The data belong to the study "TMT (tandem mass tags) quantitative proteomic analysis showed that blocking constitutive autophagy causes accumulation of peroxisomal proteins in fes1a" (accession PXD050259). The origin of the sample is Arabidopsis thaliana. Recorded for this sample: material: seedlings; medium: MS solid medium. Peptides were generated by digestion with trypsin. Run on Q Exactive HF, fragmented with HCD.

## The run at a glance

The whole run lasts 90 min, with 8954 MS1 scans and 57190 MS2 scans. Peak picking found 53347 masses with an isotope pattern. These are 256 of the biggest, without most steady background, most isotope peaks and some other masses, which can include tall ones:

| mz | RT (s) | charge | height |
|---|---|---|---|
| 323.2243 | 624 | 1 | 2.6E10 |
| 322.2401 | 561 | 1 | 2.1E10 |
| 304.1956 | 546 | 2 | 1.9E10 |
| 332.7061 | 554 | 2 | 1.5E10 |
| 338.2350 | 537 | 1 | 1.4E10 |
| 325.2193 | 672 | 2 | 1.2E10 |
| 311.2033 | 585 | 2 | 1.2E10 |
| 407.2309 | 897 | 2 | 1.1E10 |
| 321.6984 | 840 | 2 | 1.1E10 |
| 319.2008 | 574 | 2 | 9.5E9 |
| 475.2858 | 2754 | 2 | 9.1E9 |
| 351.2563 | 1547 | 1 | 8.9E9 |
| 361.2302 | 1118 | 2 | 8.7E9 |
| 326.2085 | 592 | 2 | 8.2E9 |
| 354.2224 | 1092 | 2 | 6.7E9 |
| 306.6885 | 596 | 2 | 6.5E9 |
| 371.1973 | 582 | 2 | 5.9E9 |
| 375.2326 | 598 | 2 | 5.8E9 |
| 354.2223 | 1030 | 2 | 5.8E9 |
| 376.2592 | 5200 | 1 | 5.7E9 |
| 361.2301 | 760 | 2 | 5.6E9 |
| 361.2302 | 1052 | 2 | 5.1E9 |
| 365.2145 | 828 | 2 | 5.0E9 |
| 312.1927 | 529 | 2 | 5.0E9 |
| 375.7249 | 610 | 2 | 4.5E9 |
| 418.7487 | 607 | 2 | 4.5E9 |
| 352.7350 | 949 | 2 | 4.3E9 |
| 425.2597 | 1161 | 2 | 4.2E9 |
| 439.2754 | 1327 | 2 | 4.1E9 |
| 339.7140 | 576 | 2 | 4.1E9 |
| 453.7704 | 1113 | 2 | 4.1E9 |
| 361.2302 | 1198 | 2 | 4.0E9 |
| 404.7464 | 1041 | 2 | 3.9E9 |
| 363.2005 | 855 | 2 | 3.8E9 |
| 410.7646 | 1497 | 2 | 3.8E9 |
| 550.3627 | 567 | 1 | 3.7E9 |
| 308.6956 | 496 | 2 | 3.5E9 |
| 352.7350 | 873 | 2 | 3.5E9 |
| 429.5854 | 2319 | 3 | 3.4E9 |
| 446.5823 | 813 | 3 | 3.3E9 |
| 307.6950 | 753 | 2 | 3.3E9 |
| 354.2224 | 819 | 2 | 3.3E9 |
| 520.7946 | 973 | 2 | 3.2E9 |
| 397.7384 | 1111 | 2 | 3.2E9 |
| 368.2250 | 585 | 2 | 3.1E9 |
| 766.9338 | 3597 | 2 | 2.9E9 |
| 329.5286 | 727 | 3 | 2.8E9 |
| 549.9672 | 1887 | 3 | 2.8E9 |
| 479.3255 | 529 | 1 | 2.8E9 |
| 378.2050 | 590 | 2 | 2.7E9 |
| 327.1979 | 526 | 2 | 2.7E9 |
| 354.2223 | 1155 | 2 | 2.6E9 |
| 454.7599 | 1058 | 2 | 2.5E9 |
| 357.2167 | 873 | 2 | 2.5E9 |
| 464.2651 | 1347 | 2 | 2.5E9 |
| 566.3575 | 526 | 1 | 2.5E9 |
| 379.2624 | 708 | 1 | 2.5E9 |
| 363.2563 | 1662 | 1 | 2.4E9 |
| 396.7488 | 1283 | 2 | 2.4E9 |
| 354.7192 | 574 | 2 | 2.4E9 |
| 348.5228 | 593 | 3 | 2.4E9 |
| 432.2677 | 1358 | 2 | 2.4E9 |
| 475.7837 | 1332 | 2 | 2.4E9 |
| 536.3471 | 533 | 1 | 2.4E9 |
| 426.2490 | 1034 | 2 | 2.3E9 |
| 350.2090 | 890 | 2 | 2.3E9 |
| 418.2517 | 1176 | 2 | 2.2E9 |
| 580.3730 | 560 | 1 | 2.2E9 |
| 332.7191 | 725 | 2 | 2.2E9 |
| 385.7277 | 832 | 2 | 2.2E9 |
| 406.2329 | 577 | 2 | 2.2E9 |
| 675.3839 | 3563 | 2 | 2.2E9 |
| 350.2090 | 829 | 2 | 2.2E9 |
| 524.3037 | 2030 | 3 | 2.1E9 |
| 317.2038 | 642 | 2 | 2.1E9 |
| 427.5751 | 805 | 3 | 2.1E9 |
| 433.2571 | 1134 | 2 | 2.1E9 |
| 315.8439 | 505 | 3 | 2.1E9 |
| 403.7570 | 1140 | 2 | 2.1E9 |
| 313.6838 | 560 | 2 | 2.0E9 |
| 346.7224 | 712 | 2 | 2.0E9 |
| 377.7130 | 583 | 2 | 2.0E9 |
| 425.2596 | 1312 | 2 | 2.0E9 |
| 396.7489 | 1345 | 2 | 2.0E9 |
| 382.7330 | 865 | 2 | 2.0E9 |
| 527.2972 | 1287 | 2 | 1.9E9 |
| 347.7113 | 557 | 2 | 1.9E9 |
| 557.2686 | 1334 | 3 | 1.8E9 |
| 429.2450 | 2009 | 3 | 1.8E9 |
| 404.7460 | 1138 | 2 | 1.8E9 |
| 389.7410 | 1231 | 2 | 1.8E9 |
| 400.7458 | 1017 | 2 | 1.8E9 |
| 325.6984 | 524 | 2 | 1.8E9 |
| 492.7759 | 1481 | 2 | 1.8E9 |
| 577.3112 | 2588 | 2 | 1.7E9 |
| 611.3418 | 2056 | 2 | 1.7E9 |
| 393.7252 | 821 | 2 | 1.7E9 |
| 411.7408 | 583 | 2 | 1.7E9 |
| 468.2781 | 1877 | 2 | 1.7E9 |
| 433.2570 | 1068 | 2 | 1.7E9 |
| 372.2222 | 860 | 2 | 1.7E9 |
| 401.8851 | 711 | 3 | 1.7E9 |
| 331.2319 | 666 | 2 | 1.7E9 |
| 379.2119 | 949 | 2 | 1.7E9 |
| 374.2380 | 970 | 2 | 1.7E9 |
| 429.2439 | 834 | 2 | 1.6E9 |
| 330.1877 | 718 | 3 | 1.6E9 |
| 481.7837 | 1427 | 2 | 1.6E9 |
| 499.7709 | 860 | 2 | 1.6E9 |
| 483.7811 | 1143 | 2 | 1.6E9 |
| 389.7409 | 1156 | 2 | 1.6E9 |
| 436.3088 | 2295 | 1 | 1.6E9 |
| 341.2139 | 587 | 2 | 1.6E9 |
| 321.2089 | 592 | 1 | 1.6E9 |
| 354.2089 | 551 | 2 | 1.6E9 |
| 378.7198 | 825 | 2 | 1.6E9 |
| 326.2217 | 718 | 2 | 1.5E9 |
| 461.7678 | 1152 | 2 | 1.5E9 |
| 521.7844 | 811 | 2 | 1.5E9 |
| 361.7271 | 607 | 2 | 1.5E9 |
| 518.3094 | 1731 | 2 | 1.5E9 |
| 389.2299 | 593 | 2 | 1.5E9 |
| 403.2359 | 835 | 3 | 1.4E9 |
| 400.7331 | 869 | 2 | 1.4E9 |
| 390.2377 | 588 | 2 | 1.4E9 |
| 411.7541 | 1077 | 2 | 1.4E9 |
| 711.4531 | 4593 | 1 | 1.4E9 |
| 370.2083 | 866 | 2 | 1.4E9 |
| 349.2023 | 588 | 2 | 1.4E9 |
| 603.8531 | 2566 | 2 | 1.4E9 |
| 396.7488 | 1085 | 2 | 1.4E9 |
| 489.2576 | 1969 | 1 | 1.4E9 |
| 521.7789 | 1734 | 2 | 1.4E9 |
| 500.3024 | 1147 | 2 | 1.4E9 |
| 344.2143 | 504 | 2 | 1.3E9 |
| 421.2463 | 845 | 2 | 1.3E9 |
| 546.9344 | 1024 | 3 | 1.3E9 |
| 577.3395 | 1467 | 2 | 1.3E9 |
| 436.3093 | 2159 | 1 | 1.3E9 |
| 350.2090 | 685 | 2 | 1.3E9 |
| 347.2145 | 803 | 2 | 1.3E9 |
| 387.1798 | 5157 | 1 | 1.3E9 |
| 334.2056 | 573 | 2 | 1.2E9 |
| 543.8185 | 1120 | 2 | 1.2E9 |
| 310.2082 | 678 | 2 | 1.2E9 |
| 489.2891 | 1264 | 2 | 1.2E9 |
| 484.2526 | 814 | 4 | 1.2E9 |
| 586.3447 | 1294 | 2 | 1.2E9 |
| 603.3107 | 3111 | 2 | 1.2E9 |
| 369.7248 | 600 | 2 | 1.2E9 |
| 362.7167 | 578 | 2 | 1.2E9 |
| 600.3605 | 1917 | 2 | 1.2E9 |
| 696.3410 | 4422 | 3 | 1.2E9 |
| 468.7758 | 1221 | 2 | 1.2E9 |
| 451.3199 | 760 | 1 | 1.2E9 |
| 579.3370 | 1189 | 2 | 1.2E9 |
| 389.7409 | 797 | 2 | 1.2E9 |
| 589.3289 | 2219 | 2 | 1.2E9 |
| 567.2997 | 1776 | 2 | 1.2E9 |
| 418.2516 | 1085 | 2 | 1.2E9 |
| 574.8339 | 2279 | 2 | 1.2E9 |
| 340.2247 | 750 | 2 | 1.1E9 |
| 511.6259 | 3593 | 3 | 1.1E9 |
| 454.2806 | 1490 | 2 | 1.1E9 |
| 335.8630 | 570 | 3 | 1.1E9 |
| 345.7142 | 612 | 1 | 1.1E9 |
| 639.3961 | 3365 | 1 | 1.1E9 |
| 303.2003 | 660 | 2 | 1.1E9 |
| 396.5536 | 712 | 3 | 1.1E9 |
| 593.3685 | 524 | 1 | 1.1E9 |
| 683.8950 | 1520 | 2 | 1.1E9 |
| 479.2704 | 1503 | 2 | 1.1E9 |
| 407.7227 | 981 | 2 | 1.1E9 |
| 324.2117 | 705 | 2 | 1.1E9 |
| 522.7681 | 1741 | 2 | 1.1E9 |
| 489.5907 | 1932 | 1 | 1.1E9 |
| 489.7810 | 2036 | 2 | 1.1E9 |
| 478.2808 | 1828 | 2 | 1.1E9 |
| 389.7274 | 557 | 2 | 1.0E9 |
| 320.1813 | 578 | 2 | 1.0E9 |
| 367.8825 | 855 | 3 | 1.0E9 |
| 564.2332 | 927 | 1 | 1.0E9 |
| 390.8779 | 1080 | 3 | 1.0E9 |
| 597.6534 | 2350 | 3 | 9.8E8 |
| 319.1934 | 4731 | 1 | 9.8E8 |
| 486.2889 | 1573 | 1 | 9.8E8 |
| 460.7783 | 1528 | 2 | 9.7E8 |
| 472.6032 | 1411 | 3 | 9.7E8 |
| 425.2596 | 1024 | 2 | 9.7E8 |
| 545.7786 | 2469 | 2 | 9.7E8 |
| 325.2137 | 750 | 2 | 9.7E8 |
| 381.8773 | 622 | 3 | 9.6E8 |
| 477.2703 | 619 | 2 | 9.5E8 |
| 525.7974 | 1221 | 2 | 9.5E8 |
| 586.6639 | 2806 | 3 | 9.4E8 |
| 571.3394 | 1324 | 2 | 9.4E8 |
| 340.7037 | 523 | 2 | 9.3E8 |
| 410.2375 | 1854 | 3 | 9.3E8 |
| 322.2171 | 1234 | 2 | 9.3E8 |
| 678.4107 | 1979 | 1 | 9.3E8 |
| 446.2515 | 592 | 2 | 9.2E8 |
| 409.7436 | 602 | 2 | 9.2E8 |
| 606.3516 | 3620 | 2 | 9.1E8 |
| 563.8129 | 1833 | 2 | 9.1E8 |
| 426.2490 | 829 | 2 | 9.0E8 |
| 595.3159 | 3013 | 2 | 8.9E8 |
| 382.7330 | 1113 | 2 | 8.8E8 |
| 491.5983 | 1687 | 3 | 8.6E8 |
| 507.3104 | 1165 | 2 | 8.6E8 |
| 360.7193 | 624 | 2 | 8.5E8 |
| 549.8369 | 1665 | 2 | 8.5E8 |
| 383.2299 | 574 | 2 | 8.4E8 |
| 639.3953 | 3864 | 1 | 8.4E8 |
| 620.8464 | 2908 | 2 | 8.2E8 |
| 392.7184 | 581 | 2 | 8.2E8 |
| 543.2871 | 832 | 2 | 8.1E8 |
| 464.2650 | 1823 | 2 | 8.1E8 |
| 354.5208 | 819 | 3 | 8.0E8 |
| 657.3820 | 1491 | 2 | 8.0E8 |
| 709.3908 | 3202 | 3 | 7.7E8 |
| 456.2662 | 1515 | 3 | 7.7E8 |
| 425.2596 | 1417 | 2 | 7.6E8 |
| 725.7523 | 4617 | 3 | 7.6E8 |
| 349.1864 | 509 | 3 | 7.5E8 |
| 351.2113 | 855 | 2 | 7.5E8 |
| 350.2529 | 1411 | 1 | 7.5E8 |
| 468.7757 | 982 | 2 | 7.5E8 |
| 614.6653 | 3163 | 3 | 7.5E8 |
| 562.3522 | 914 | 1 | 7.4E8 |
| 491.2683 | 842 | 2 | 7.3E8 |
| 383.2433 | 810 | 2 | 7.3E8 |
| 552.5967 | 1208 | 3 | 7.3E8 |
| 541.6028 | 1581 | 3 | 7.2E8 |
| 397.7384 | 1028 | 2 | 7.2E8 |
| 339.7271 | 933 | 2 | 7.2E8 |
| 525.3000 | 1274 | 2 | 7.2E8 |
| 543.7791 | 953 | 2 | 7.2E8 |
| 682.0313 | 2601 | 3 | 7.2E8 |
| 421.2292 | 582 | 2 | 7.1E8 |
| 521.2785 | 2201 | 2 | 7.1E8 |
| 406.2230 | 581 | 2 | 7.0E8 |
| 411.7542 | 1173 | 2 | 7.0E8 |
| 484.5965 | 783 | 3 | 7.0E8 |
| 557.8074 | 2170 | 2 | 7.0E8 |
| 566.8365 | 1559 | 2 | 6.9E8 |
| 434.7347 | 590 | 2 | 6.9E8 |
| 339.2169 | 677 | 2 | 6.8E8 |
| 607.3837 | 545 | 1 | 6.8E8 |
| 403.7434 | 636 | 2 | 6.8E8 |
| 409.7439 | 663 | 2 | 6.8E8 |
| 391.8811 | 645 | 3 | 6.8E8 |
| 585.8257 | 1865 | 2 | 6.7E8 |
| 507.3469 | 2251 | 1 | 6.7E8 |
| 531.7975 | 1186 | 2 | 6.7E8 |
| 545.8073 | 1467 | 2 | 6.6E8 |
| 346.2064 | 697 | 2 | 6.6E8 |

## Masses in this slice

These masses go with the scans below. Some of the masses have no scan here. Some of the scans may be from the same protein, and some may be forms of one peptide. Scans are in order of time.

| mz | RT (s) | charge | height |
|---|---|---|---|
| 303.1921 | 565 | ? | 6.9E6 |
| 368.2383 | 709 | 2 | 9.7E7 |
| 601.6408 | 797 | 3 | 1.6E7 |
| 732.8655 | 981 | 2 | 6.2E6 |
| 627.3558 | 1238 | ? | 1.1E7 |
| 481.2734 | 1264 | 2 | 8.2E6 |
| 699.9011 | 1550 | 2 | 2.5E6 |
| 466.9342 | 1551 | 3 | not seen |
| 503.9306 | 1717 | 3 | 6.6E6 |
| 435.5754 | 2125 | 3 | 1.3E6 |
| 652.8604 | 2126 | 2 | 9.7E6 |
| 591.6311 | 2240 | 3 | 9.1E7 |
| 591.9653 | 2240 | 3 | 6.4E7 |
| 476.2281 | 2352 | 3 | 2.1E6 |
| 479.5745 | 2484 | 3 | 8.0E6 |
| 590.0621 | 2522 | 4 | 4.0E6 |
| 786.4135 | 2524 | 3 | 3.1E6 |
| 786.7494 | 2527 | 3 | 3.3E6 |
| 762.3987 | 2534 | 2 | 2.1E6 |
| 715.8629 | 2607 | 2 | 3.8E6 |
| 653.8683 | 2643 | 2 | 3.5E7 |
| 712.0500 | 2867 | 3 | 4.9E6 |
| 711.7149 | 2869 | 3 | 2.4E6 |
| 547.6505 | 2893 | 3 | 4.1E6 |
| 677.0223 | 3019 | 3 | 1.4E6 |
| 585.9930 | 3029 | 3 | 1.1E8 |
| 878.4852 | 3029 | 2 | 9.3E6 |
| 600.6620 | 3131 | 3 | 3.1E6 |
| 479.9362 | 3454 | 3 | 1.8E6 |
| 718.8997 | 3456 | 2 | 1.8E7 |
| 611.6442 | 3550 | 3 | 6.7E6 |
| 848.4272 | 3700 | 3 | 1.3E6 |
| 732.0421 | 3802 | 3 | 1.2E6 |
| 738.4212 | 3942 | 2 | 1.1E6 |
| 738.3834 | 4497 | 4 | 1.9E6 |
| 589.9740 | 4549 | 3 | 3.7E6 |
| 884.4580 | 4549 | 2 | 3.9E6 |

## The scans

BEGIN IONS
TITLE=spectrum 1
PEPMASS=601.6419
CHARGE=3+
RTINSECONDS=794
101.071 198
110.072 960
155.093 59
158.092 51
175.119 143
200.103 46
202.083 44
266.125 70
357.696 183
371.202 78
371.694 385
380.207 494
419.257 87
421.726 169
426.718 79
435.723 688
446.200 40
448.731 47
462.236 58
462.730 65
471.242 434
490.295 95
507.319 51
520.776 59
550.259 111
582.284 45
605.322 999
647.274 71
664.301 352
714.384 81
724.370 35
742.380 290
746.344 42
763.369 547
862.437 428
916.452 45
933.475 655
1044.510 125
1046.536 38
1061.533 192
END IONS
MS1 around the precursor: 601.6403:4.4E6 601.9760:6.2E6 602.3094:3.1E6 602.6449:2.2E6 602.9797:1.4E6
Rank 1: [+304.2071]-NADHQAVVNSNSSR
Match confidence: 0.99
From: Naringenin,2-oxoglutarate 3-dioxygenase (F3H, Q9S818)
What each peak is: y1 175.119, y5 550.259, y6 664.301, y7 763.369, y8 862.437, y9 933.475, y10 1061.533, b1 419.257, b2 490.295, b3 605.322, b4 742.380, b4^2 371.694, b5^2 435.723, b6^2 471.242, b7^2 520.776, y1-NH3 158.092, y4-NH3 446.200, y6-NH3 647.274, y7-NH3 746.344, y9-NH3 916.452, y10-NH3 1044.510, b4-H2O 724.370, b5-H2O^2 426.718, b6-H2O^2 462.236, b6-NH3^2 462.730, a4 714.384, internal QA 200.103, internal NS 202.083, internal HQ 266.125, imm Q 101.071, imm H 110.072

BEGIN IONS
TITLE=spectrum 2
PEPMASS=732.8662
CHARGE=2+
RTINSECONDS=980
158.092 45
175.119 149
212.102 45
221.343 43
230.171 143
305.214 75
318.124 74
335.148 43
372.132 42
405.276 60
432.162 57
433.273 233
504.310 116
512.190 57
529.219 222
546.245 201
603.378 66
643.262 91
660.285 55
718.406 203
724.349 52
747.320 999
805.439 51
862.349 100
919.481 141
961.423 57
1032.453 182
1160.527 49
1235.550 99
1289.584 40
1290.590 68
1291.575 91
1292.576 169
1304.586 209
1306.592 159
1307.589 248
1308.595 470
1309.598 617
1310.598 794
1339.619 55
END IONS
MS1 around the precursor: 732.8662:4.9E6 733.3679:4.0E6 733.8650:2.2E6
Rank 1: [+304.2071]-QAVDSNPNC[+57.0215]R
Match confidence: 0.99
From: Peroxidase 45 (PER45, Q96522)
What each peak is: y1 175.119, y2 335.148, y4 546.245, y5 660.285, y6 747.320, y7 862.349, y8 961.423, y9 1032.453, b1 433.273, b2 504.310, b3 603.378, b4 718.406, b5 805.439, b6 919.481, y1-NH3 158.092, y2-NH3 318.124, y3-NH3 432.162, y4-NH3 529.219, y5-NH3 643.262, a1 405.276, precursor-NH3^2 724.349, internal NP 212.102, internal PNC[+57.0215] 372.132, cleaved tag 305.214

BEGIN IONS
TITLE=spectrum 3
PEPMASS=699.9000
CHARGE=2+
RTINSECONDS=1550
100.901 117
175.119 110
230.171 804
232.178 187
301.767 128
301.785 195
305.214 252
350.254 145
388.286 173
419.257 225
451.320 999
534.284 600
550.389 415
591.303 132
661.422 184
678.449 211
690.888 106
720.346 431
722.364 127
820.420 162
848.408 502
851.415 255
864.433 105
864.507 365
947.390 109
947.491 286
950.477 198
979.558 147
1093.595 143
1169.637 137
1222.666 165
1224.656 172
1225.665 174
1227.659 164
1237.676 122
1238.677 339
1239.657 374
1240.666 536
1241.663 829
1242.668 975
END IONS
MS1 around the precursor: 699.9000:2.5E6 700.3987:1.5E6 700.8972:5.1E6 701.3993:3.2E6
Rank 1: [+304.2071]-NDGEQVK[+304.2071] isolated at M+1
Match confidence: 0.99
From: Probable nucleoredoxin 1 (At1g60420, O80763)
What each peak is: y1 451.320, y2 550.389, y3 678.449, y5 864.507, b1 419.257, b2 534.284, b3 591.303, b4 720.346, b5 848.408, y3-NH3 661.422, precursor-NH3^2 690.888, cleaved tag 305.214

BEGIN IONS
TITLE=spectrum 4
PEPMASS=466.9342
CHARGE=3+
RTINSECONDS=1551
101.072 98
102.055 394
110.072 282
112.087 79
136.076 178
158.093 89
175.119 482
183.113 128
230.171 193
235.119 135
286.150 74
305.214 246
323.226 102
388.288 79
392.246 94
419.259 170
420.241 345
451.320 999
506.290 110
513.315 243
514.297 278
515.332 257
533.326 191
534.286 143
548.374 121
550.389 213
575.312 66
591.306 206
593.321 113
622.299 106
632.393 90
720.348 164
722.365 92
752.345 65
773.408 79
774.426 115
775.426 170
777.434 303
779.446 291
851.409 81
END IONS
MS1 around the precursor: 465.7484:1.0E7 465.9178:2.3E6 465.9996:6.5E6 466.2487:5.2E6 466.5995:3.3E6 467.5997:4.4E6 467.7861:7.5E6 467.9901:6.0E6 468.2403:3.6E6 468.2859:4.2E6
Rank 1: [+304.2071]-NDGEQVK[+304.2071] isolated at M+1
Match confidence: 0.99
From: Probable nucleoredoxin 1 (At1g60420, O80763)
What each peak is: y1 451.320, y2 550.389, b1 419.259, b2 534.286, b3 591.306, b4 720.348, a2 506.290, imm Q 101.072, imm E 102.055, cleaved tag 305.214

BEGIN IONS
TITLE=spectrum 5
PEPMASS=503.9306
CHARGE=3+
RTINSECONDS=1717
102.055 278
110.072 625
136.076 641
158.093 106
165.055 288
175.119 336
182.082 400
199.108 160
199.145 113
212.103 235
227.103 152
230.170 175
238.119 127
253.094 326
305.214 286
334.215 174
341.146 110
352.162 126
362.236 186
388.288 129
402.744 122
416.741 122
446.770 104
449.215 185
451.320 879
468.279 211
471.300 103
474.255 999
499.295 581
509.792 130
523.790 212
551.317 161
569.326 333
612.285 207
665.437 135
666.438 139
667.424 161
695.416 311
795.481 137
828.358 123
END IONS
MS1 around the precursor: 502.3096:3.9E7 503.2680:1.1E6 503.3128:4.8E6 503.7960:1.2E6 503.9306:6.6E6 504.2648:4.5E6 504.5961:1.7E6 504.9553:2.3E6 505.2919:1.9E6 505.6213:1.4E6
Rank 1: [+304.2071]-GHPVHDVPNAY
Match confidence: 0.99
From: DEAD-box ATP-dependent RNA helicase 50 (RH50, Q8GUG7)
What each peak is: y1 182.082, b1 362.236, b2 499.295, b4 695.416, b5^2 416.741, b6^2 474.255, b7^2 523.790, a2 471.300, a4 667.424, internal PN 212.103, internal HD 253.094, internal VHD 352.162, internal PVHD 449.215, imm H 110.072, imm Y 136.076, cleaved tag 305.214

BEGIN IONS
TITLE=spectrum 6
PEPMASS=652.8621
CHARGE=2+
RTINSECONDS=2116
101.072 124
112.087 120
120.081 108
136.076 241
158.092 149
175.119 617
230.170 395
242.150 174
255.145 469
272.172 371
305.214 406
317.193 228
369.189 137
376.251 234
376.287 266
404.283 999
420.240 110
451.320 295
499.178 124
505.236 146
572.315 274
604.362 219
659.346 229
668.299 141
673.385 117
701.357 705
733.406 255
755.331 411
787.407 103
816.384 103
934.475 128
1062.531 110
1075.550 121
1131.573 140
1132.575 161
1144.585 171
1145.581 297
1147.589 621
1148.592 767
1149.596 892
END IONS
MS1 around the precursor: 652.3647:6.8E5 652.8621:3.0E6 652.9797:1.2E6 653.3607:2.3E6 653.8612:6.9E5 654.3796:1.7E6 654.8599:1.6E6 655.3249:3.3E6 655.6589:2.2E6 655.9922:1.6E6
Rank 1: [+304.2071]-AIDEVSNPR
Match confidence: 0.99
From: DEAD-box ATP-dependent RNA helicase 50 (RH50, Q8GUG7)
What each peak is: y1 175.119, y2 272.172, y5 572.315, y6 701.357, y7 816.384, b1 376.251, b3 604.362, b4 733.406, y1-NH3 158.092, y2-NH3 255.145, y3-NH3 369.189, imm R-NH3 112.087, cleaved tag 305.214

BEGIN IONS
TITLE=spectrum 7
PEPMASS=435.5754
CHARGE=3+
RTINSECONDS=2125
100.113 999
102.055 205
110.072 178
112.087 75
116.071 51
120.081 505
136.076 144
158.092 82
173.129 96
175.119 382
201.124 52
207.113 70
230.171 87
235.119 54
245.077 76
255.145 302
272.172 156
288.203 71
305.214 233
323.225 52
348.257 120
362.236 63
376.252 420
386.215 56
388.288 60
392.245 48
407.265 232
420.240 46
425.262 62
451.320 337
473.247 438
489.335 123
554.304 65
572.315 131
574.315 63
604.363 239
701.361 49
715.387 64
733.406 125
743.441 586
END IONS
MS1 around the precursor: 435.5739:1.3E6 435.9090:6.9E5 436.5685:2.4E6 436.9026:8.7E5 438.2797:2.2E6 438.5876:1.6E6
The same neutral mass as scan 6, at another charge and at about the same time. The peaks in common include that scan's b1, b3, b4, y1, y2, y5 and y6.
Rank 1: [+304.2071]-AIDEVSNPR
Match confidence: 0.99
From: DEAD-box ATP-dependent RNA helicase 50 (RH50, Q8GUG7)
What each peak is: y1 175.119, y2 272.172, y3 386.215, y4 473.247, y5 572.315, y6 701.361, b1 376.252, b2 489.335, b3 604.363, b4 733.406, y1-NH3 158.092, y2-NH3 255.145, y5-H2O 554.304, a1 348.257, imm E 102.055, imm R-NH3 112.087, cleaved tag 305.214

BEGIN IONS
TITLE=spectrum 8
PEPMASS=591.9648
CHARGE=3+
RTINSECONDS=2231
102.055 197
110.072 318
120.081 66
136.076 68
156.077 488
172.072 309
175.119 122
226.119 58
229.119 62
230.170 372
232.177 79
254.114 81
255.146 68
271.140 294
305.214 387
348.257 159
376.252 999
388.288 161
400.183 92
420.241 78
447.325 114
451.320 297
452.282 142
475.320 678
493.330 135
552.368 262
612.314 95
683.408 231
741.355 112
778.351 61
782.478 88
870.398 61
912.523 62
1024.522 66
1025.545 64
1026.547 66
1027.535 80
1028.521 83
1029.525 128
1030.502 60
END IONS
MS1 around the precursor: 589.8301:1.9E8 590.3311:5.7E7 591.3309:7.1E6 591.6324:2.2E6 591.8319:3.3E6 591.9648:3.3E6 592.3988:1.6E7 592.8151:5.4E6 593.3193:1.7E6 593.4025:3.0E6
Rank 1: [+304.2071]-FC[+57.0215]EEEDAK[+304.2071]H isolated at M+1
Match confidence: 0.99
From: Glycine cleavage system H protein 2, mitochondrial (GDH2, O82179)
What each peak is: y1 156.077, b1 452.282, b2 612.314, b3 741.355, b4 870.398, imm E 102.055, imm H 110.072, imm F 120.081, cleaved tag 305.214

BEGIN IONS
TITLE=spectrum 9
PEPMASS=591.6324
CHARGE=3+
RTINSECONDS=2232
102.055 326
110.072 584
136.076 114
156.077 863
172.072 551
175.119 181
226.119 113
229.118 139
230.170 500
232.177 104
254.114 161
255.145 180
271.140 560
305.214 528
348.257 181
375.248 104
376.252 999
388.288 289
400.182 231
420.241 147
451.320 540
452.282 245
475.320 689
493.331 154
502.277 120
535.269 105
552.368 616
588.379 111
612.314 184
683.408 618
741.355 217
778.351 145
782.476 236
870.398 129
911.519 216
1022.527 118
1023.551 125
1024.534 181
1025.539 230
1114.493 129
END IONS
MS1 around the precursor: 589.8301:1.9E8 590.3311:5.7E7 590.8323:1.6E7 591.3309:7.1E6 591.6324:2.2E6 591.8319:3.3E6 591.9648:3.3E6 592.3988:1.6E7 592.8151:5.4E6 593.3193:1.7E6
Rank 1: [+304.2071]-FC[+57.0215]EEEDAK[+304.2071]H
Match confidence: 0.99
From: Glycine cleavage system H protein 2, mitochondrial (GDH2, O82179)
What each peak is: y1 156.077, y2 588.379, b1 452.282, b2 612.314, b3 741.355, b4 870.398, imm E 102.055, imm H 110.072, cleaved tag 305.214

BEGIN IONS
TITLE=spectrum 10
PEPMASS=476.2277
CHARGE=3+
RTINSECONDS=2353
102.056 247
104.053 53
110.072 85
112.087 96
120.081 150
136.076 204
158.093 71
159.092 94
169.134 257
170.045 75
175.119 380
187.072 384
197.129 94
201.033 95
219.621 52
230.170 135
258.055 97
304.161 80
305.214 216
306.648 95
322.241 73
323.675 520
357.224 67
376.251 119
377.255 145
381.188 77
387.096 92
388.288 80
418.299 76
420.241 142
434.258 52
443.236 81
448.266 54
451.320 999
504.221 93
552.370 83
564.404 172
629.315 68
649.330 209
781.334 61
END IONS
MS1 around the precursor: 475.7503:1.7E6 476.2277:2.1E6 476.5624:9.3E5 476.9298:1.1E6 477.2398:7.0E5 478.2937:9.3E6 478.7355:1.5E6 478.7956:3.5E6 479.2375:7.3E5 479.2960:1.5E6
Rank 1: [+304.2071]-DMDDWRER
Match confidence: 0.99
From: DEAD-box ATP-dependent RNA helicase 50 (RH50, Q8GUG7)
What each peak is: y1 175.119, y2 304.161, y4^2 323.675, y5^2 381.188, y7^2 504.221, b1 420.241, b4 781.334, y1-NH3 158.093, y3-NH3 443.236, y4-NH3 629.315, imm E 102.056, imm M 104.053, imm R-NH3 112.087, imm W 159.092, cleaved tag 305.214

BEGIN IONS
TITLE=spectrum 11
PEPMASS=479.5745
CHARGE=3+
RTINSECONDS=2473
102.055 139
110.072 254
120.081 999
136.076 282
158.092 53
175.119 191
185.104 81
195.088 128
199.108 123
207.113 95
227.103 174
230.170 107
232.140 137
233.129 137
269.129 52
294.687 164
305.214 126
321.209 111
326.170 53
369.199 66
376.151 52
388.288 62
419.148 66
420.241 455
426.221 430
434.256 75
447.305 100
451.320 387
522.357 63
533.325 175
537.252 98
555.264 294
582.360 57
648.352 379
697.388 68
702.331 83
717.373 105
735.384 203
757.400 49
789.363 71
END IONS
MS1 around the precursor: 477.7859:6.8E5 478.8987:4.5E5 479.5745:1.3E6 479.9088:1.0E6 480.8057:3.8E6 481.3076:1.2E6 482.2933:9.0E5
Rank 1: [+304.2071]-DLDSFEGHGR
Match confidence: 0.99
From: DEAD-box ATP-dependent RNA helicase 50 (RH50, Q8GUG7)
What each peak is: y1 175.119, y2 232.140, y3 369.199, y3^2 185.104, y4 426.221, y5 555.264, y6 702.331, y7 789.363, b1 420.241, b2 533.325, b3 648.352, b4 735.384, y1-NH3 158.092, y5-H2O 537.252, y5-H2O^2 269.129, b4-H2O 717.373, internal GH 195.088, imm E 102.055, imm H 110.072, imm F 120.081, cleaved tag 305.214

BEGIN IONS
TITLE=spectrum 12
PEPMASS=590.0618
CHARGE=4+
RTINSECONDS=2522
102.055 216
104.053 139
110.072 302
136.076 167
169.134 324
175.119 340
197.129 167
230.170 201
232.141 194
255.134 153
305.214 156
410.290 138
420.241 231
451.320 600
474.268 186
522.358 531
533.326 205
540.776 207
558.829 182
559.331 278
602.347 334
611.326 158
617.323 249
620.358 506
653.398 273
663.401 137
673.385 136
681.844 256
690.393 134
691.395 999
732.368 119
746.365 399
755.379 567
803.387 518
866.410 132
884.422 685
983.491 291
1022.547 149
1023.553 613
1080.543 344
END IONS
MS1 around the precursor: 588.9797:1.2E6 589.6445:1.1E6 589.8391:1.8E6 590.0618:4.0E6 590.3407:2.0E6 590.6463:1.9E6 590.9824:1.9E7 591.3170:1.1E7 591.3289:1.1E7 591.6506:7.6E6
Rank 1: [+304.2071]-ATRVEEGGEEENVMAK[+304.2071]
Match confidence: 0.90
From: Photosystem I assembly factor PSA3, chloroplastic (PSA3, Q9M3C6)
What each peak is: y1 451.320, y2 522.358, y3 653.398, b9^2 617.323, b10^2 681.844, b11^2 746.365, b12^2 803.387, imm E 102.055, imm M 104.053, cleaved tag 305.214
Probably mixed in: [+304.2071]-DLSAPVEGSHLEGR/3 at m/z 590.98, with y1 175.119, y2 232.141, y4 474.268, b2 533.326, y5 611.326, b3 620.358, b4 691.395, y7 755.379, y8 884.422, y9 983.491, y10 1080.543

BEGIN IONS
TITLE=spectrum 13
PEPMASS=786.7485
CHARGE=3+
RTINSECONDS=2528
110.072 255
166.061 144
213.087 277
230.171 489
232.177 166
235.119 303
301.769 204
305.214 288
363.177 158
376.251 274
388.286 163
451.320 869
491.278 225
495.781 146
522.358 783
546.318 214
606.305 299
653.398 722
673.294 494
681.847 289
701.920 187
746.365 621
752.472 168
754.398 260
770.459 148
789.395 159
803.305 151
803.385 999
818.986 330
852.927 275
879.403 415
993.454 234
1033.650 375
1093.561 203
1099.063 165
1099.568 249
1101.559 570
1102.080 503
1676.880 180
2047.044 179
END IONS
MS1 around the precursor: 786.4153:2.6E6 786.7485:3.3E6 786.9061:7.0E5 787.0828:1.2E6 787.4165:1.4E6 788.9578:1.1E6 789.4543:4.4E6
Rank 1: [+304.2071]-ATRVEEGGEEENVMAK[+304.2071] isolated at M+1
Match confidence: 0.99
From: Photosystem I assembly factor PSA3, chloroplastic (PSA3, Q9M3C6)
What each peak is: y1 451.320, y2 522.358, y3 653.398, y4 752.472, b1 376.251, b6^2 495.781, b10^2 681.847, b11^2 746.365, b12^2 803.385, b13^2 852.927, cleaved tag 305.214

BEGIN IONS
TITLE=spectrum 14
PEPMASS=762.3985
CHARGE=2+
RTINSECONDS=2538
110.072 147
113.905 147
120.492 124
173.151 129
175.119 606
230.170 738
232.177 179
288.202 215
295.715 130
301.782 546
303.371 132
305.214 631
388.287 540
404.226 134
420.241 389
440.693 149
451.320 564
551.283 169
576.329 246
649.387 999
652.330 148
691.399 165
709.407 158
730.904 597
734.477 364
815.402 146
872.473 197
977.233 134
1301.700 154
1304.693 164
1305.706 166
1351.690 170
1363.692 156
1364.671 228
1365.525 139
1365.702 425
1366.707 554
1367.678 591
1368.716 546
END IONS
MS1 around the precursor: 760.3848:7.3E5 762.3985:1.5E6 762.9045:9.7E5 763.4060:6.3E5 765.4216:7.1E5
Rank 1: [+304.2071]-DMTYEEK[+304.2071]
Match confidence: 0.70
From: Transcription factor GTE4 (GTE4, Q9LNC4), if the peptide is right
What each peak is: y1 451.320, y3 709.407, y4 872.473, b1 420.241, b2 551.283, b3 652.330, b4 815.402, y3-H2O 691.399, cleaved tag 305.214

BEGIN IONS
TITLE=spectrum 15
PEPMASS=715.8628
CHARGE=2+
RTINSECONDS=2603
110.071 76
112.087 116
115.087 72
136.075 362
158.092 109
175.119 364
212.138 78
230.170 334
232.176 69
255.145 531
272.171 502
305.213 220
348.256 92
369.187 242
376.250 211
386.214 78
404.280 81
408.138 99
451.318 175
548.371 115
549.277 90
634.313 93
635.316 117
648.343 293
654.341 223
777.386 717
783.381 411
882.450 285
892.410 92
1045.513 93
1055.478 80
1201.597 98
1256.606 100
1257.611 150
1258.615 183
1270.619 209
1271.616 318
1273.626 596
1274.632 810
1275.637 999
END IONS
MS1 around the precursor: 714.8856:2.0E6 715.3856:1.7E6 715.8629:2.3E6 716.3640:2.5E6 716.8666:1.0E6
Rank 1: [+304.2071]-AYDEVYNPR
Match confidence: 0.99
From: DEAD-box ATP-dependent RNA helicase 50 (RH50, Q8GUG7)
What each peak is: y1 175.119, y2 272.171, y3 386.214, y4 549.277, y5 648.343, y6 777.386, y7 892.410, y8 1055.478, b1 376.250, b3 654.341, b4 783.381, b5 882.450, b6 1045.513, b8 1256.606, y1-NH3 158.092, y2-NH3 255.145, y3-NH3 369.187, a1 348.256, internal YDE 408.138, imm R-NH3 112.087, imm Y 136.075, cleaved tag 305.213, b8 13C 1257.611, b8 13C2 1258.615

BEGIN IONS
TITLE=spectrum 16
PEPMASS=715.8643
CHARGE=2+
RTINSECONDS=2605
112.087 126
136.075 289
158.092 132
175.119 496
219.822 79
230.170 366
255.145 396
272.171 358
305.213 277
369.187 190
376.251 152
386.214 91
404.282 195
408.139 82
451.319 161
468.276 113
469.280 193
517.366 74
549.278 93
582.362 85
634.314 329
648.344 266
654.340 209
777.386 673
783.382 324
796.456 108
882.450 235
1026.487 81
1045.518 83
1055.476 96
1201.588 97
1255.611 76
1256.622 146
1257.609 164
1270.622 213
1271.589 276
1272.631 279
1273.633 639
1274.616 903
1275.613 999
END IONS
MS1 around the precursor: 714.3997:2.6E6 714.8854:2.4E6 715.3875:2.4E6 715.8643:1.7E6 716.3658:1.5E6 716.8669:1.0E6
The same precursor as scan 15 and at about the same time. Recurring here: that scan's b6, y1, y2, y3, y4, y5, y6 and y8.
Rank 1: [+304.2071]-AYDEVYNPR
Match confidence: 0.99
From: DEAD-box ATP-dependent RNA helicase 50 (RH50, Q8GUG7)
What each peak is: y1 175.119, y2 272.171, y3 386.214, y4 549.278, y5 648.344, y6 777.386, y8 1055.476, b1 376.251, b3 654.340, b4 783.382, b5 882.450, b6 1045.518, y1-NH3 158.092, y2-NH3 255.145, y3-NH3 369.187, internal YDE 408.139, imm R-NH3 112.087, imm Y 136.075, cleaved tag 305.213

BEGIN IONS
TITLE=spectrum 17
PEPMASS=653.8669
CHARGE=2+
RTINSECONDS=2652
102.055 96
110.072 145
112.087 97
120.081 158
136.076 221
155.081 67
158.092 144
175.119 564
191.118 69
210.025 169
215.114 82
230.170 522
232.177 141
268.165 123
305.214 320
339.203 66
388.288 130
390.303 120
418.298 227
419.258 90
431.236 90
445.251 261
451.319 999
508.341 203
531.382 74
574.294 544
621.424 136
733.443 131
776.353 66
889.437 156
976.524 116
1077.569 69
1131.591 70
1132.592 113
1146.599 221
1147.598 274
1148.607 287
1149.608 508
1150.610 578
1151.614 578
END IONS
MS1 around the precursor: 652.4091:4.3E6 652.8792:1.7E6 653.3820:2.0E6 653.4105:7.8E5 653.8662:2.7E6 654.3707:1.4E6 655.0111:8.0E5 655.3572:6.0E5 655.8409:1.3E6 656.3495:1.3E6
Rank 1: [+304.2071]-IISDEGGVGR
Match confidence: 0.99
From: Photosystem I assembly factor PSA3, chloroplastic (PSA3, Q9M3C6)
What each peak is: y1 175.119, y5 445.251, y6 574.294, y8 776.353, y9 889.437, b1 418.298, b2 531.382, b4 733.443, b7 976.524, y1-NH3 158.092, y2-NH3 215.114, a1 390.303, imm E 102.055, imm R-NH3 112.087, cleaved tag 305.214

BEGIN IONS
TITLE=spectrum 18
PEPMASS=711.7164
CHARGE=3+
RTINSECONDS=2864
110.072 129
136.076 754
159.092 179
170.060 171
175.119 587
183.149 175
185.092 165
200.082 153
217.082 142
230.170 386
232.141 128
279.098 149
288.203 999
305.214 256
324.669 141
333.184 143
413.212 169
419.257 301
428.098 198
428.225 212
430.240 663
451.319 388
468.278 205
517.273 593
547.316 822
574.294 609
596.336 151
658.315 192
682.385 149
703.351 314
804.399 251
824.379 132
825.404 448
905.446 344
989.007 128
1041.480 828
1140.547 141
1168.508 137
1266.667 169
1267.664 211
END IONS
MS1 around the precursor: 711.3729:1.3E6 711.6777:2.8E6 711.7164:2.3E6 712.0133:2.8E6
Rank 1: [+304.2071]-K[+304.2071]IDTQDEYEDIR
Match confidence: 0.75
From: Methyl-CpG-binding domain-containing protein 1 (MBD1, Q5XEN5), if the peptide is right
What each peak is: y1 175.119, y2 288.203, y6 824.379, y9 1168.508, imm Y 136.076, cleaved tag 305.214

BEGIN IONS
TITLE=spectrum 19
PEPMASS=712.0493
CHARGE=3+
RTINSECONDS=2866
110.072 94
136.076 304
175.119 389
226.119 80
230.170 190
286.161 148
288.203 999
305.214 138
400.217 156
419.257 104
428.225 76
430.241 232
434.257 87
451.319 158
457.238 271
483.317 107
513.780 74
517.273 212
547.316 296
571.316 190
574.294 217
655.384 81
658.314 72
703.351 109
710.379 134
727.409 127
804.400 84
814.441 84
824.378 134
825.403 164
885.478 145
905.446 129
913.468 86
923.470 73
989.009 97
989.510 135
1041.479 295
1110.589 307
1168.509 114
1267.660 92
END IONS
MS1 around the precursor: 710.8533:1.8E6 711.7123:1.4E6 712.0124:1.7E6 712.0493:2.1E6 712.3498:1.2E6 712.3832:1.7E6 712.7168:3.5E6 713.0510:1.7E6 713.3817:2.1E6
Rank 1: [+304.2071]-K[+304.2071]IDTQDEYEDIR isolated at M+1
Match confidence: 0.70
From: Methyl-CpG-binding domain-containing protein 1 (MBD1, Q5XEN5), if the peptide is right
What each peak is: y1 175.119, y2 288.203, y6 824.378, y9 1168.509, b3^2 483.317, b6^2 655.384, b10^2 923.470, imm Y 136.076, cleaved tag 305.214

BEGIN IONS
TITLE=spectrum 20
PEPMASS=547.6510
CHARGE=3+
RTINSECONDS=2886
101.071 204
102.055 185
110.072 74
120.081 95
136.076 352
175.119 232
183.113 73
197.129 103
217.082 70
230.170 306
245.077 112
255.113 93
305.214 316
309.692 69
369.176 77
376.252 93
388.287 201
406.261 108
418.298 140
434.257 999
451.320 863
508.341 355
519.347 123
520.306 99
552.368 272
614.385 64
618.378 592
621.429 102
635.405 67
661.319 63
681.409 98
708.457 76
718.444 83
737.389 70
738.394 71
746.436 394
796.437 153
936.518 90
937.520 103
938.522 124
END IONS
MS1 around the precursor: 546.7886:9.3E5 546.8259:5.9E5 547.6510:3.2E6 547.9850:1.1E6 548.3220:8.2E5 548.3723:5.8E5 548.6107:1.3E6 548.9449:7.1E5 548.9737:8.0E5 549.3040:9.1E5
Rank 1: [+304.2071]-ELAQVDETK[+304.2071]
Match confidence: 0.98
From: Zinc finger CCCH domain-containing protein 19 (NERD, Q9SIV5)
What each peak is: y1 451.320, y2 552.368, y3 681.409, y4 796.437, b1 434.257, b3 618.378, b4 746.436, a1 406.261, a2 519.347, a4 718.444, internal DE-CO 217.082, internal DE 245.077, imm Q 101.071, imm E 102.055, cleaved tag 305.214

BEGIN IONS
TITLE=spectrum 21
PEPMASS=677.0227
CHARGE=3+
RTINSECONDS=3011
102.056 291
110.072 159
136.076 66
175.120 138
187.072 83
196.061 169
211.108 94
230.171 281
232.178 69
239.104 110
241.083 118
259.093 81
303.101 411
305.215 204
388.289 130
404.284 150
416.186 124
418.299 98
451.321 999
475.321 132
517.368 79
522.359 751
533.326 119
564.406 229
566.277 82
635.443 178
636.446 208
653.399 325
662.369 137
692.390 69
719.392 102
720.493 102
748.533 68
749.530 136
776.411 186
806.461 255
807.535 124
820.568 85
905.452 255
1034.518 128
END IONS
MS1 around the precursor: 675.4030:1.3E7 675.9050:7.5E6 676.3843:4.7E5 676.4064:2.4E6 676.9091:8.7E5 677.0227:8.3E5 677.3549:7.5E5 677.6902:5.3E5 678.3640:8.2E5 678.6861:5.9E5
Compared with scan 12, the neutral mass is about 328.17 Da lighter. Recurring here: that scan's y1, y2 and y3.
Rank 1: [+304.2071]-VEEGGEEENVMAK[+304.2071]
Match confidence: 0.90
From: Photosystem I assembly factor PSA3, chloroplastic (PSA3, Q9M3C6)
What each peak is: y1 451.321, y2 522.359, y3 653.399, b1 404.284, b2 533.326, b3 662.369, b4 719.392, b5 776.411, b6 905.452, internal EG 187.072, internal EE-H2O 241.083, internal EE 259.093, imm E 102.056, cleaved tag 305.215

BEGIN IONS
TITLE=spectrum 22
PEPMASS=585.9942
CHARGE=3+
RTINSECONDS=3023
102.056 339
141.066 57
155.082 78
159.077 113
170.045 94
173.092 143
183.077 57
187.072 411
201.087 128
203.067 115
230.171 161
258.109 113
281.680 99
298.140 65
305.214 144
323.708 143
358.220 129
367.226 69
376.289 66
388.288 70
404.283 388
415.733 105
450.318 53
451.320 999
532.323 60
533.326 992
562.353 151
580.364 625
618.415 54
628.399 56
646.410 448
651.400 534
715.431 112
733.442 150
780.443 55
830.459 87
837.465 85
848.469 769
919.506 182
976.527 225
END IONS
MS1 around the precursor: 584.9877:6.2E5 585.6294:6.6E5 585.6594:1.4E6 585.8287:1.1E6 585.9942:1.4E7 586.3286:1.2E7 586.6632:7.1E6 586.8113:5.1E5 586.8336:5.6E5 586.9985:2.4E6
Rank 1: [+304.2071]-VELSDAGEAEK[+304.2071]
Match confidence: 0.99
From: Glycine cleavage system H protein 2, mitochondrial (GDH2, O82179)
What each peak is: y1 451.320, y2 580.364, y3 651.400, y4 780.443, y5 837.465, b1 404.283, b2 533.326, b3 646.410, b4 733.442, b5 848.469, b6 919.506, b7 976.527, y2-H2O 562.353, y2-H2O^2 281.680, b3-H2O 628.399, b4-H2O 715.431, b5-H2O 830.459, a1 376.289, a3 618.415, internal DA-CO 159.077, internal EA-CO 173.092, internal EA-H2O 183.077, internal DA 187.072, internal EA 201.087, internal SD 203.067, internal AGE 258.109, imm E 102.056, cleaved tag 305.214

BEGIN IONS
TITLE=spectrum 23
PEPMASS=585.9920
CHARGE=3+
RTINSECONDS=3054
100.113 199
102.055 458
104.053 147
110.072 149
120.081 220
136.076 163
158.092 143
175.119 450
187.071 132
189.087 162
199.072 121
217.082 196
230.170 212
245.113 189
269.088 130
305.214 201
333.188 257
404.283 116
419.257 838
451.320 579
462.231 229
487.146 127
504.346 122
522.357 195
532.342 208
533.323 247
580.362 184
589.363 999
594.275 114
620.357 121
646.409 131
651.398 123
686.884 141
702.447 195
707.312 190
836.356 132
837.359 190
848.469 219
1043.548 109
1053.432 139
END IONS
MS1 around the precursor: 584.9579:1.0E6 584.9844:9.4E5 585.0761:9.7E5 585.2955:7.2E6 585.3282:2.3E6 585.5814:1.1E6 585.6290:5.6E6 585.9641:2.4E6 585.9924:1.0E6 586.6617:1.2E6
Same precursor as scan 22. The peaks in common include that scan's b1, b2, b3, b5, y1, y2 and y3.
Rank 1: [+304.2071]-VELSDAGEAEK[+304.2071]
Match confidence: 0.99
From: Glycine cleavage system H protein 2, mitochondrial (GDH2, O82179)
What each peak is: y1 451.320, y2 580.362, y3 651.398, b1 404.283, b2 533.323, b3 646.409, b5 848.469, imm E 102.055, cleaved tag 305.214
Probably mixed in: [+304.2071]-NLGLSEENMEASR/3 at m/z 585.29, with y1 175.119, y3 333.188, y4 462.231, b2 532.342, b3 589.363, b4 702.447, y6 707.312, y7 836.356

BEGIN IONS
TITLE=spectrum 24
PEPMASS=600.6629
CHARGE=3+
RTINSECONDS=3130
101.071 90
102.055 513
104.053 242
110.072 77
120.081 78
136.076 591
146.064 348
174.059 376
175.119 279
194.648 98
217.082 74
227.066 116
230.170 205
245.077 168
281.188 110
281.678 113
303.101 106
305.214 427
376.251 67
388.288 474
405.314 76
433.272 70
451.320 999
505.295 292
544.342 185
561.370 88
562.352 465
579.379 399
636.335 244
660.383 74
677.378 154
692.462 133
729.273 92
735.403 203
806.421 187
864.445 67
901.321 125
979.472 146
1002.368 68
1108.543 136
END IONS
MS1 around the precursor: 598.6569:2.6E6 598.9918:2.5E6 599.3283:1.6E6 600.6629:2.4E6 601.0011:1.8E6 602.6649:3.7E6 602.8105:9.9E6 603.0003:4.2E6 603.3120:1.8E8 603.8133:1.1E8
Rank 1: [+42.0106]-MEK[+304.2071]EDELQK[+304.2071]
Match confidence: 0.99
From: Protein-lysine N-methyltransferase C24_LOCUS16107 (C24_LOCUS16107, A0A5S9XMN1)
What each peak is: y1 451.320, y2 579.379, y3 692.462, b1 174.059, b2 303.101, b3 735.403, b4 864.445, b5 979.472, y2-H2O 561.370, y2-NH3 562.352, y2-NH3^2 281.678, a1 146.064, internal ED-CO 217.082, internal ED-H2O 227.066, internal ED 245.077, internal K[+304.2071]ED 677.378, internal EK[+304.2071]ED 806.421, imm Q 101.071, imm E 102.055, imm M 104.053, cleaved tag 305.214

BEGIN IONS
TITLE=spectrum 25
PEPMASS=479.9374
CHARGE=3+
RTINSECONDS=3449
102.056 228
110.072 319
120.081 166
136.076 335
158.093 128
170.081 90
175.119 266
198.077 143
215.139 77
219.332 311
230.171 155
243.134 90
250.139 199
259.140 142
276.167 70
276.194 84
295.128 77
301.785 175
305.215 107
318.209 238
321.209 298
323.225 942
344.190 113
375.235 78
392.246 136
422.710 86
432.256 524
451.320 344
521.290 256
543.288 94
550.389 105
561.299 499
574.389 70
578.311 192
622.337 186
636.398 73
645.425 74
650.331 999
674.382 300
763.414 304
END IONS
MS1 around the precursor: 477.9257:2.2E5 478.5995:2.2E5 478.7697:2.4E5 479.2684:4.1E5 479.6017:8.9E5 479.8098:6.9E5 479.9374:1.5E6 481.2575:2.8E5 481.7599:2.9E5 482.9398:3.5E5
Rank 1: [+304.2071]-SEEILEGVTR isolated at M+1
Match confidence: 0.99
From: Photosystem I assembly factor PSA3, chloroplastic (PSA3, Q9M3C6)
What each peak is: y1 175.119, y2 276.167, y3 375.235, y4 432.256, y5 561.299, y6 674.382, b1 392.246, b2 521.290, b3 650.331, b4 763.414, y1-NH3 158.093, y2-NH3 259.140, y5-H2O 543.288, a3 622.337, internal EI-CO 215.139, internal EI 243.134, imm E 102.056, cleaved tag 305.215

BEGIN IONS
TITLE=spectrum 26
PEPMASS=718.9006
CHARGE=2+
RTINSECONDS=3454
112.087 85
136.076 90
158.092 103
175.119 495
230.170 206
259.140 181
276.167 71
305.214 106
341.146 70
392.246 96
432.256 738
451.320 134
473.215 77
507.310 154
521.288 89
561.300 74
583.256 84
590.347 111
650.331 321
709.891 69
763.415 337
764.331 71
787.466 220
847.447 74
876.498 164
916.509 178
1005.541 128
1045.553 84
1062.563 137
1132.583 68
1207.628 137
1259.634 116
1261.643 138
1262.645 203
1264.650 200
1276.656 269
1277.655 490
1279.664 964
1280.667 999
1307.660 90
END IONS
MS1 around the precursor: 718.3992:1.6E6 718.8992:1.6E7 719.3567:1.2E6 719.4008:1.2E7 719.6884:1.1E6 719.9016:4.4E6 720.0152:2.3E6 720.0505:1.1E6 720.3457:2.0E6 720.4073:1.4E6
Rank 1: [+304.2071]-SEEILEGVTR
Match confidence: 0.99
From: Photosystem I assembly factor PSA3, chloroplastic (PSA3, Q9M3C6)
What each peak is: y1 175.119, y2 276.167, y4 432.256, y5 561.300, y7 787.466, y8 916.509, y9 1045.553, b1 392.246, b2 521.288, b3 650.331, b4 763.415, b5 876.498, b6 1005.541, b7 1062.563, y1-NH3 158.092, y2-NH3 259.140, precursor-H2O^2 709.891, imm R-NH3 112.087, cleaved tag 305.214

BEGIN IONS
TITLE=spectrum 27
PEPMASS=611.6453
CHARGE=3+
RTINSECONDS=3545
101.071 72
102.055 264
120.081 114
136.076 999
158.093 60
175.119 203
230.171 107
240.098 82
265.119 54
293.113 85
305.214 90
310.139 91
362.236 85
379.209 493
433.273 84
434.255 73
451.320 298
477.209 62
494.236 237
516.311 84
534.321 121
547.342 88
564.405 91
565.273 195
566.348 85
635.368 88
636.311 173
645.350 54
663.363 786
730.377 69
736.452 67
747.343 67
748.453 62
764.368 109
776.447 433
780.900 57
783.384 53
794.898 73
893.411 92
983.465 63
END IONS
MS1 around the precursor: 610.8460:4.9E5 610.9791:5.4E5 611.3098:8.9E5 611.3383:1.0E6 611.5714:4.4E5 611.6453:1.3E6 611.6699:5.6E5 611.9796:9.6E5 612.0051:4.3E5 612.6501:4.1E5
Rank 1: [+304.2071]-GATELYEQAAN[+0.9840]GFR isolated at M+1
Match confidence: 0.90
From: Gamma-soluble NSF attachment protein (GSNAP, Q9SPE5)
What each peak is: y1 175.119, y3 379.209, y4 494.236, y5 565.273, y6 636.311, y7 764.368, y8 893.411, b1 362.236, b2 433.273, b3 534.321, b4 663.363, b5 776.447, y1-NH3 158.093, y4-NH3 477.209, y7-NH3 747.343, b3-H2O 516.311, b4-H2O 645.350, a4 635.368, a5 748.453, internal YE-CO 265.119, internal YE 293.113, imm Q 101.071, imm E 102.055, imm F 120.081, imm Y 136.076, cleaved tag 305.214

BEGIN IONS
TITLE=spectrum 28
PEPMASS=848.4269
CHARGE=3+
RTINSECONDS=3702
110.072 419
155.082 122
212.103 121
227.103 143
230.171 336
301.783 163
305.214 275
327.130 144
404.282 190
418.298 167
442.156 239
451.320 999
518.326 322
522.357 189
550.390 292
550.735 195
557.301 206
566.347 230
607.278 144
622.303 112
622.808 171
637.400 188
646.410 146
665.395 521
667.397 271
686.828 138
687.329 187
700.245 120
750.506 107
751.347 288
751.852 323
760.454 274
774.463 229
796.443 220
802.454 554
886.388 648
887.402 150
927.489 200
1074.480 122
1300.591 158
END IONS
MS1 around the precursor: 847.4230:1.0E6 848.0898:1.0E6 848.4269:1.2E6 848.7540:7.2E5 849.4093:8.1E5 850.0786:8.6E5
Rank 1: [+304.2071]-DHPDDM[+15.9949]SLAGDGFDTVVK[+304.2071]
Match confidence: 0.60
From: Peroxidase 45 (PER45, Q96522), if the peptide is right
What each peak is: y1 451.320, y2 550.390, y4 750.506, b2 557.301, b7-H2O^2 550.735, b8-H2O^2 607.278, imm H 110.072, cleaved tag 305.214

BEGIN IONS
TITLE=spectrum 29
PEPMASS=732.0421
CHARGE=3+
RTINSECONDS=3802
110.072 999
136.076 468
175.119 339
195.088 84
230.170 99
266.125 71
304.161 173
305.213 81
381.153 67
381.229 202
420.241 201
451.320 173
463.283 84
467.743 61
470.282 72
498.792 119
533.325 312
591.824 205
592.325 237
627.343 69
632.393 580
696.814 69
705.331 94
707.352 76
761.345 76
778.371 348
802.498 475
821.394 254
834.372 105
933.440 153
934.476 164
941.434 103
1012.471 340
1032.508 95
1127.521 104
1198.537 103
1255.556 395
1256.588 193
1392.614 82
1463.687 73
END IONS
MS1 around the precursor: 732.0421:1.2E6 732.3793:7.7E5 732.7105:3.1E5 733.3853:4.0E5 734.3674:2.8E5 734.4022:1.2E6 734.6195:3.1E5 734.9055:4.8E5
Rank 1: [+304.2071]-DLVVAHGADAYPFTEER
Match confidence: 0.99
From: Probable nucleoredoxin 1 (At1g60420, O80763)
What each peak is: y1 175.119, y2 304.161, y6 778.371, y7 941.434, y8 1012.471, y10 1198.537, y11 1255.556, y12 1392.614, y12^2 696.814, b1 420.241, b2 533.325, b3 632.393, b5 802.498, b6^2 470.282, b7^2 498.792, b9^2 591.824, b10^2 627.343, y6-NH3 761.345, internal HG 195.088, internal AHG 266.125, internal HGAD 381.153, imm H 110.072, imm Y 136.076, cleaved tag 305.213, b9^2 13C 592.325

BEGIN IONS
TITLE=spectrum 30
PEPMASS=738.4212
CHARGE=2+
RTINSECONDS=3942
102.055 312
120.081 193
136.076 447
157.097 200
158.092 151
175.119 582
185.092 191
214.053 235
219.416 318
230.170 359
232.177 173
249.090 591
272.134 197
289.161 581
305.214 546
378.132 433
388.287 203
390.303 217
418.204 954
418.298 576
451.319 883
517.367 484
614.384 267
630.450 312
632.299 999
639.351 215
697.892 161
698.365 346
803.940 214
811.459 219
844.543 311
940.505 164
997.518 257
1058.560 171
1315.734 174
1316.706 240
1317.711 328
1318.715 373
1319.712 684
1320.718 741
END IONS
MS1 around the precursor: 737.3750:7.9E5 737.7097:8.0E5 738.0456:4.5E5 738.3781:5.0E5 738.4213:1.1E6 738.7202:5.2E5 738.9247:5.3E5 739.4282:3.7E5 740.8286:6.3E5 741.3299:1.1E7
Rank 1: [+304.2071]-IVIVDVDENR
Match confidence: 0.99
From: Sorbitol dehydrogenase (SDH, Q9FJ95)
What each peak is: y1 175.119, y2 289.161, y3 418.204, y5 632.299, b1 418.298, b2 517.367, b3 630.450, b5 844.543, y1-NH3 158.092, y2-NH3 272.134, a1 390.303, imm E 102.055, cleaved tag 305.214

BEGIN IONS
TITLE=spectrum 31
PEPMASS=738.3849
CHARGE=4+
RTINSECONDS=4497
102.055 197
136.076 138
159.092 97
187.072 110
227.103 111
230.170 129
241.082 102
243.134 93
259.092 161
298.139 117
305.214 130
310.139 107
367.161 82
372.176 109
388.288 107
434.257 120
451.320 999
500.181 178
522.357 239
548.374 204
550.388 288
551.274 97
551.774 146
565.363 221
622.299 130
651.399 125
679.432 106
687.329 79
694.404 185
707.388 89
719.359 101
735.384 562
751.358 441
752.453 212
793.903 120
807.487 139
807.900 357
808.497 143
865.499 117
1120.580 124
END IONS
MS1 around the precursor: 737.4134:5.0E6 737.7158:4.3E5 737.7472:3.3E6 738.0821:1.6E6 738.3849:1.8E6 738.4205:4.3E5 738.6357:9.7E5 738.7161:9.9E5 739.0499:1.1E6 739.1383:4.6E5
Rank 1: [+304.2071]-EPM[+15.9949]VIGHEC[+57.0215]AGIIEEVGEEVK[+304.2071] isolated at M+1
Match confidence: 0.90
From: Sorbitol dehydrogenase (SDH, Q9FJ95)
What each peak is: y1 451.320, y2 550.388, y3 679.432, y5 865.499, b1 434.257, b9^2 687.329, b11^2 751.358, b12^2 807.900, internal IEE 372.176, imm E 102.055, cleaved tag 305.214

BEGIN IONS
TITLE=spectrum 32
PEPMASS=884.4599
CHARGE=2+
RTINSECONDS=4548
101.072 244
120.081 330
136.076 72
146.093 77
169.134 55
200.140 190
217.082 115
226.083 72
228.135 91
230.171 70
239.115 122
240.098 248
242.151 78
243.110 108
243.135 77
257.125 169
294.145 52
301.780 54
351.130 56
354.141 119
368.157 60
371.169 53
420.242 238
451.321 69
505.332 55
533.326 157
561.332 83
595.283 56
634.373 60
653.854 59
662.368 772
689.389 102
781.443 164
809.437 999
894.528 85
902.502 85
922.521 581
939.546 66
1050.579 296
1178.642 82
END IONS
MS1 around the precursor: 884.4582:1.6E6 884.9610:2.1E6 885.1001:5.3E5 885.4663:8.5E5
Rank 1: [+304.2071]-DLEFLQQQNIES
Match confidence: 0.99
From: Photosystem I assembly factor PSA3, chloroplastic (PSA3, Q9M3C6)
What each peak is: b1 420.242, b2 533.326, b3 662.368, b4 809.437, b5 922.521, b6 1050.579, b7 1178.642, y2-H2O 217.082, a2 505.332, a3 634.373, a4 781.443, a5 894.528, internal NI-CO 200.140, internal NI 228.135, internal LQ 242.151, internal QN 243.110, internal LE 243.135, internal QQ 257.125, internal QQN 371.169, imm Q 101.072, imm F 120.081

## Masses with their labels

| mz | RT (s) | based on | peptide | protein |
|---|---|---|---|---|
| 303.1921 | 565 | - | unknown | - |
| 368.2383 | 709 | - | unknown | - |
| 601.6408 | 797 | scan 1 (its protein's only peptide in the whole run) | [+304.2071]-NADHQAVVNSNSSR | F3H (rests on one peptide) |
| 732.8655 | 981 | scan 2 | [+304.2071]-QAVDSNPNC[+57.0215]R | PER45 |
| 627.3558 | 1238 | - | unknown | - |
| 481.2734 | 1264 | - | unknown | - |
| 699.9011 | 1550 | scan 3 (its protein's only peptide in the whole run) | [+304.2071]-NDGEQVK[+304.2071] isolated at M+1 | At1g60420 (rests on one peptide) |
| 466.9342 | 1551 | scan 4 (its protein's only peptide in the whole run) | [+304.2071]-NDGEQVK[+304.2071] isolated at M+1 | At1g60420 (rests on one peptide) |
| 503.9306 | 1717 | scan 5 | [+304.2071]-GHPVHDVPNAY | RH50 |
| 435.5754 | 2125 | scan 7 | [+304.2071]-AIDEVSNPR | RH50 |
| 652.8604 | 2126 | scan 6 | [+304.2071]-AIDEVSNPR | RH50 |
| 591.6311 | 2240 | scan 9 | [+304.2071]-FC[+57.0215]EEEDAK[+304.2071]H | GDH2 |
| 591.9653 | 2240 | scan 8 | [+304.2071]-FC[+57.0215]EEEDAK[+304.2071]H isolated at M+1 | GDH2 |
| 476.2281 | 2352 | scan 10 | [+304.2071]-DMDDWRER | RH50 |
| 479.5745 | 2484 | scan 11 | [+304.2071]-DLDSFEGHGR | RH50 |
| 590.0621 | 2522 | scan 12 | [+304.2071]-ATRVEEGGEEENVMAK[+304.2071] | PSA3 |
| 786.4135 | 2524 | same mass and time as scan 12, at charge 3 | [+304.2071]-ATRVEEGGEEENVMAK[+304.2071] | PSA3 |
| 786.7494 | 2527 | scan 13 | [+304.2071]-ATRVEEGGEEENVMAK[+304.2071] isolated at M+1 | PSA3 |
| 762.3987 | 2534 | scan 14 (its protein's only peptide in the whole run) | [+304.2071]-DMTYEEK[+304.2071] (uncertain) | GTE4, if the peptide is right (rests on one peptide) |
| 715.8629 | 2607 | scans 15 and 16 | [+304.2071]-AYDEVYNPR | RH50 |
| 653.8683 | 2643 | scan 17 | [+304.2071]-IISDEGGVGR | PSA3 |
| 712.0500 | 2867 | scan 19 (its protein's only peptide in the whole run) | [+304.2071]-K[+304.2071]IDTQDEYEDIR isolated at M+1 (uncertain) | MBD1, if the peptide is right (rests on one peptide) |
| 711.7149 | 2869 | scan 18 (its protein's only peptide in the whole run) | [+304.2071]-K[+304.2071]IDTQDEYEDIR (uncertain) | MBD1, if the peptide is right (rests on one peptide) |
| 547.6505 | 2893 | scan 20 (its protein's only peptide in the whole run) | [+304.2071]-ELAQVDETK[+304.2071] | NERD (rests on one peptide) |
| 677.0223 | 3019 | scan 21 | [+304.2071]-VEEGGEEENVMAK[+304.2071] | PSA3 |
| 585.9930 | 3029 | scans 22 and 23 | [+304.2071]-VELSDAGEAEK[+304.2071] | GDH2 |
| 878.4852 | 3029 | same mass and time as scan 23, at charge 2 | [+304.2071]-VELSDAGEAEK[+304.2071] | GDH2 |
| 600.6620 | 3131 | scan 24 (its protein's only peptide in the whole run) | [+42.0106]-MEK[+304.2071]EDELQK[+304.2071] | Protein-lysine N-methyltransferase C24_LOCUS16107 (A0A5S9XMN1) (rests on one peptide) |
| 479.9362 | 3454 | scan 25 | [+304.2071]-SEEILEGVTR isolated at M+1 | PSA3 |
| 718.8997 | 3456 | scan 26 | [+304.2071]-SEEILEGVTR | PSA3 |
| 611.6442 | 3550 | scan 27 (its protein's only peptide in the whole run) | [+304.2071]-GATELYEQAAN[+0.9840]GFR isolated at M+1 | GSNAP (rests on one peptide) |
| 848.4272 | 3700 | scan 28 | [+304.2071]-DHPDDM[+15.9949]SLAGDGFDTVVK[+304.2071] (uncertain) | PER45, if the peptide is right |
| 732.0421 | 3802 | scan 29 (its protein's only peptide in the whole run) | [+304.2071]-DLVVAHGADAYPFTEER | At1g60420 (rests on one peptide) |
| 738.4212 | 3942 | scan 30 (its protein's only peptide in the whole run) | [+304.2071]-IVIVDVDENR | SDH (rests on one peptide) |
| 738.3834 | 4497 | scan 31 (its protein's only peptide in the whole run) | [+304.2071]-EPM[+15.9949]VIGHEC[+57.0215]AGIIEEVGEEVK[+304.2071] isolated at M+1 | SDH (rests on one peptide) |
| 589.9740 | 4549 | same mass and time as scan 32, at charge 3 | [+304.2071]-DLEFLQQQNIES | PSA3 |
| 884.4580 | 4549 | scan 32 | [+304.2071]-DLEFLQQQNIES | PSA3 |

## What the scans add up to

- Scans 3, 4 and 29: 2 peptides of Probable nucleoredoxin 1 (At1g60420, O80763). These scans cover residues 31-37 and 463-479 of its 578 residues.
- Scans 5, 6, 7, 10, 11, 15 and 16: 5 peptides of DEAD-box ATP-dependent RNA helicase 50 (RH50, Q8GUG7). These scans cover residues 246-264, 308-316, 352-359 and 767-777 of its 781 residues.
- Scans 8, 9, 22 and 23: 2 peptides of Glycine cleavage system H protein 2, mitochondrial (GDH2, O82179). These scans cover residues 128-138 and 148-156 of its 156 residues.
- Scans 12, 13, 17, 21, 25, 26 and 32: 5 peptides of Photosystem I assembly factor PSA3, chloroplastic (PSA3, Q9M3C6). These scans cover residues 74-83, 139-148, 238-253 and 266-277 of its 277 residues.
- Scans 30 and 31: 2 peptides of Sorbitol dehydrogenase (SDH, Q9FJ95). These scans cover residues 73-93 and 209-218 of its 364 residues.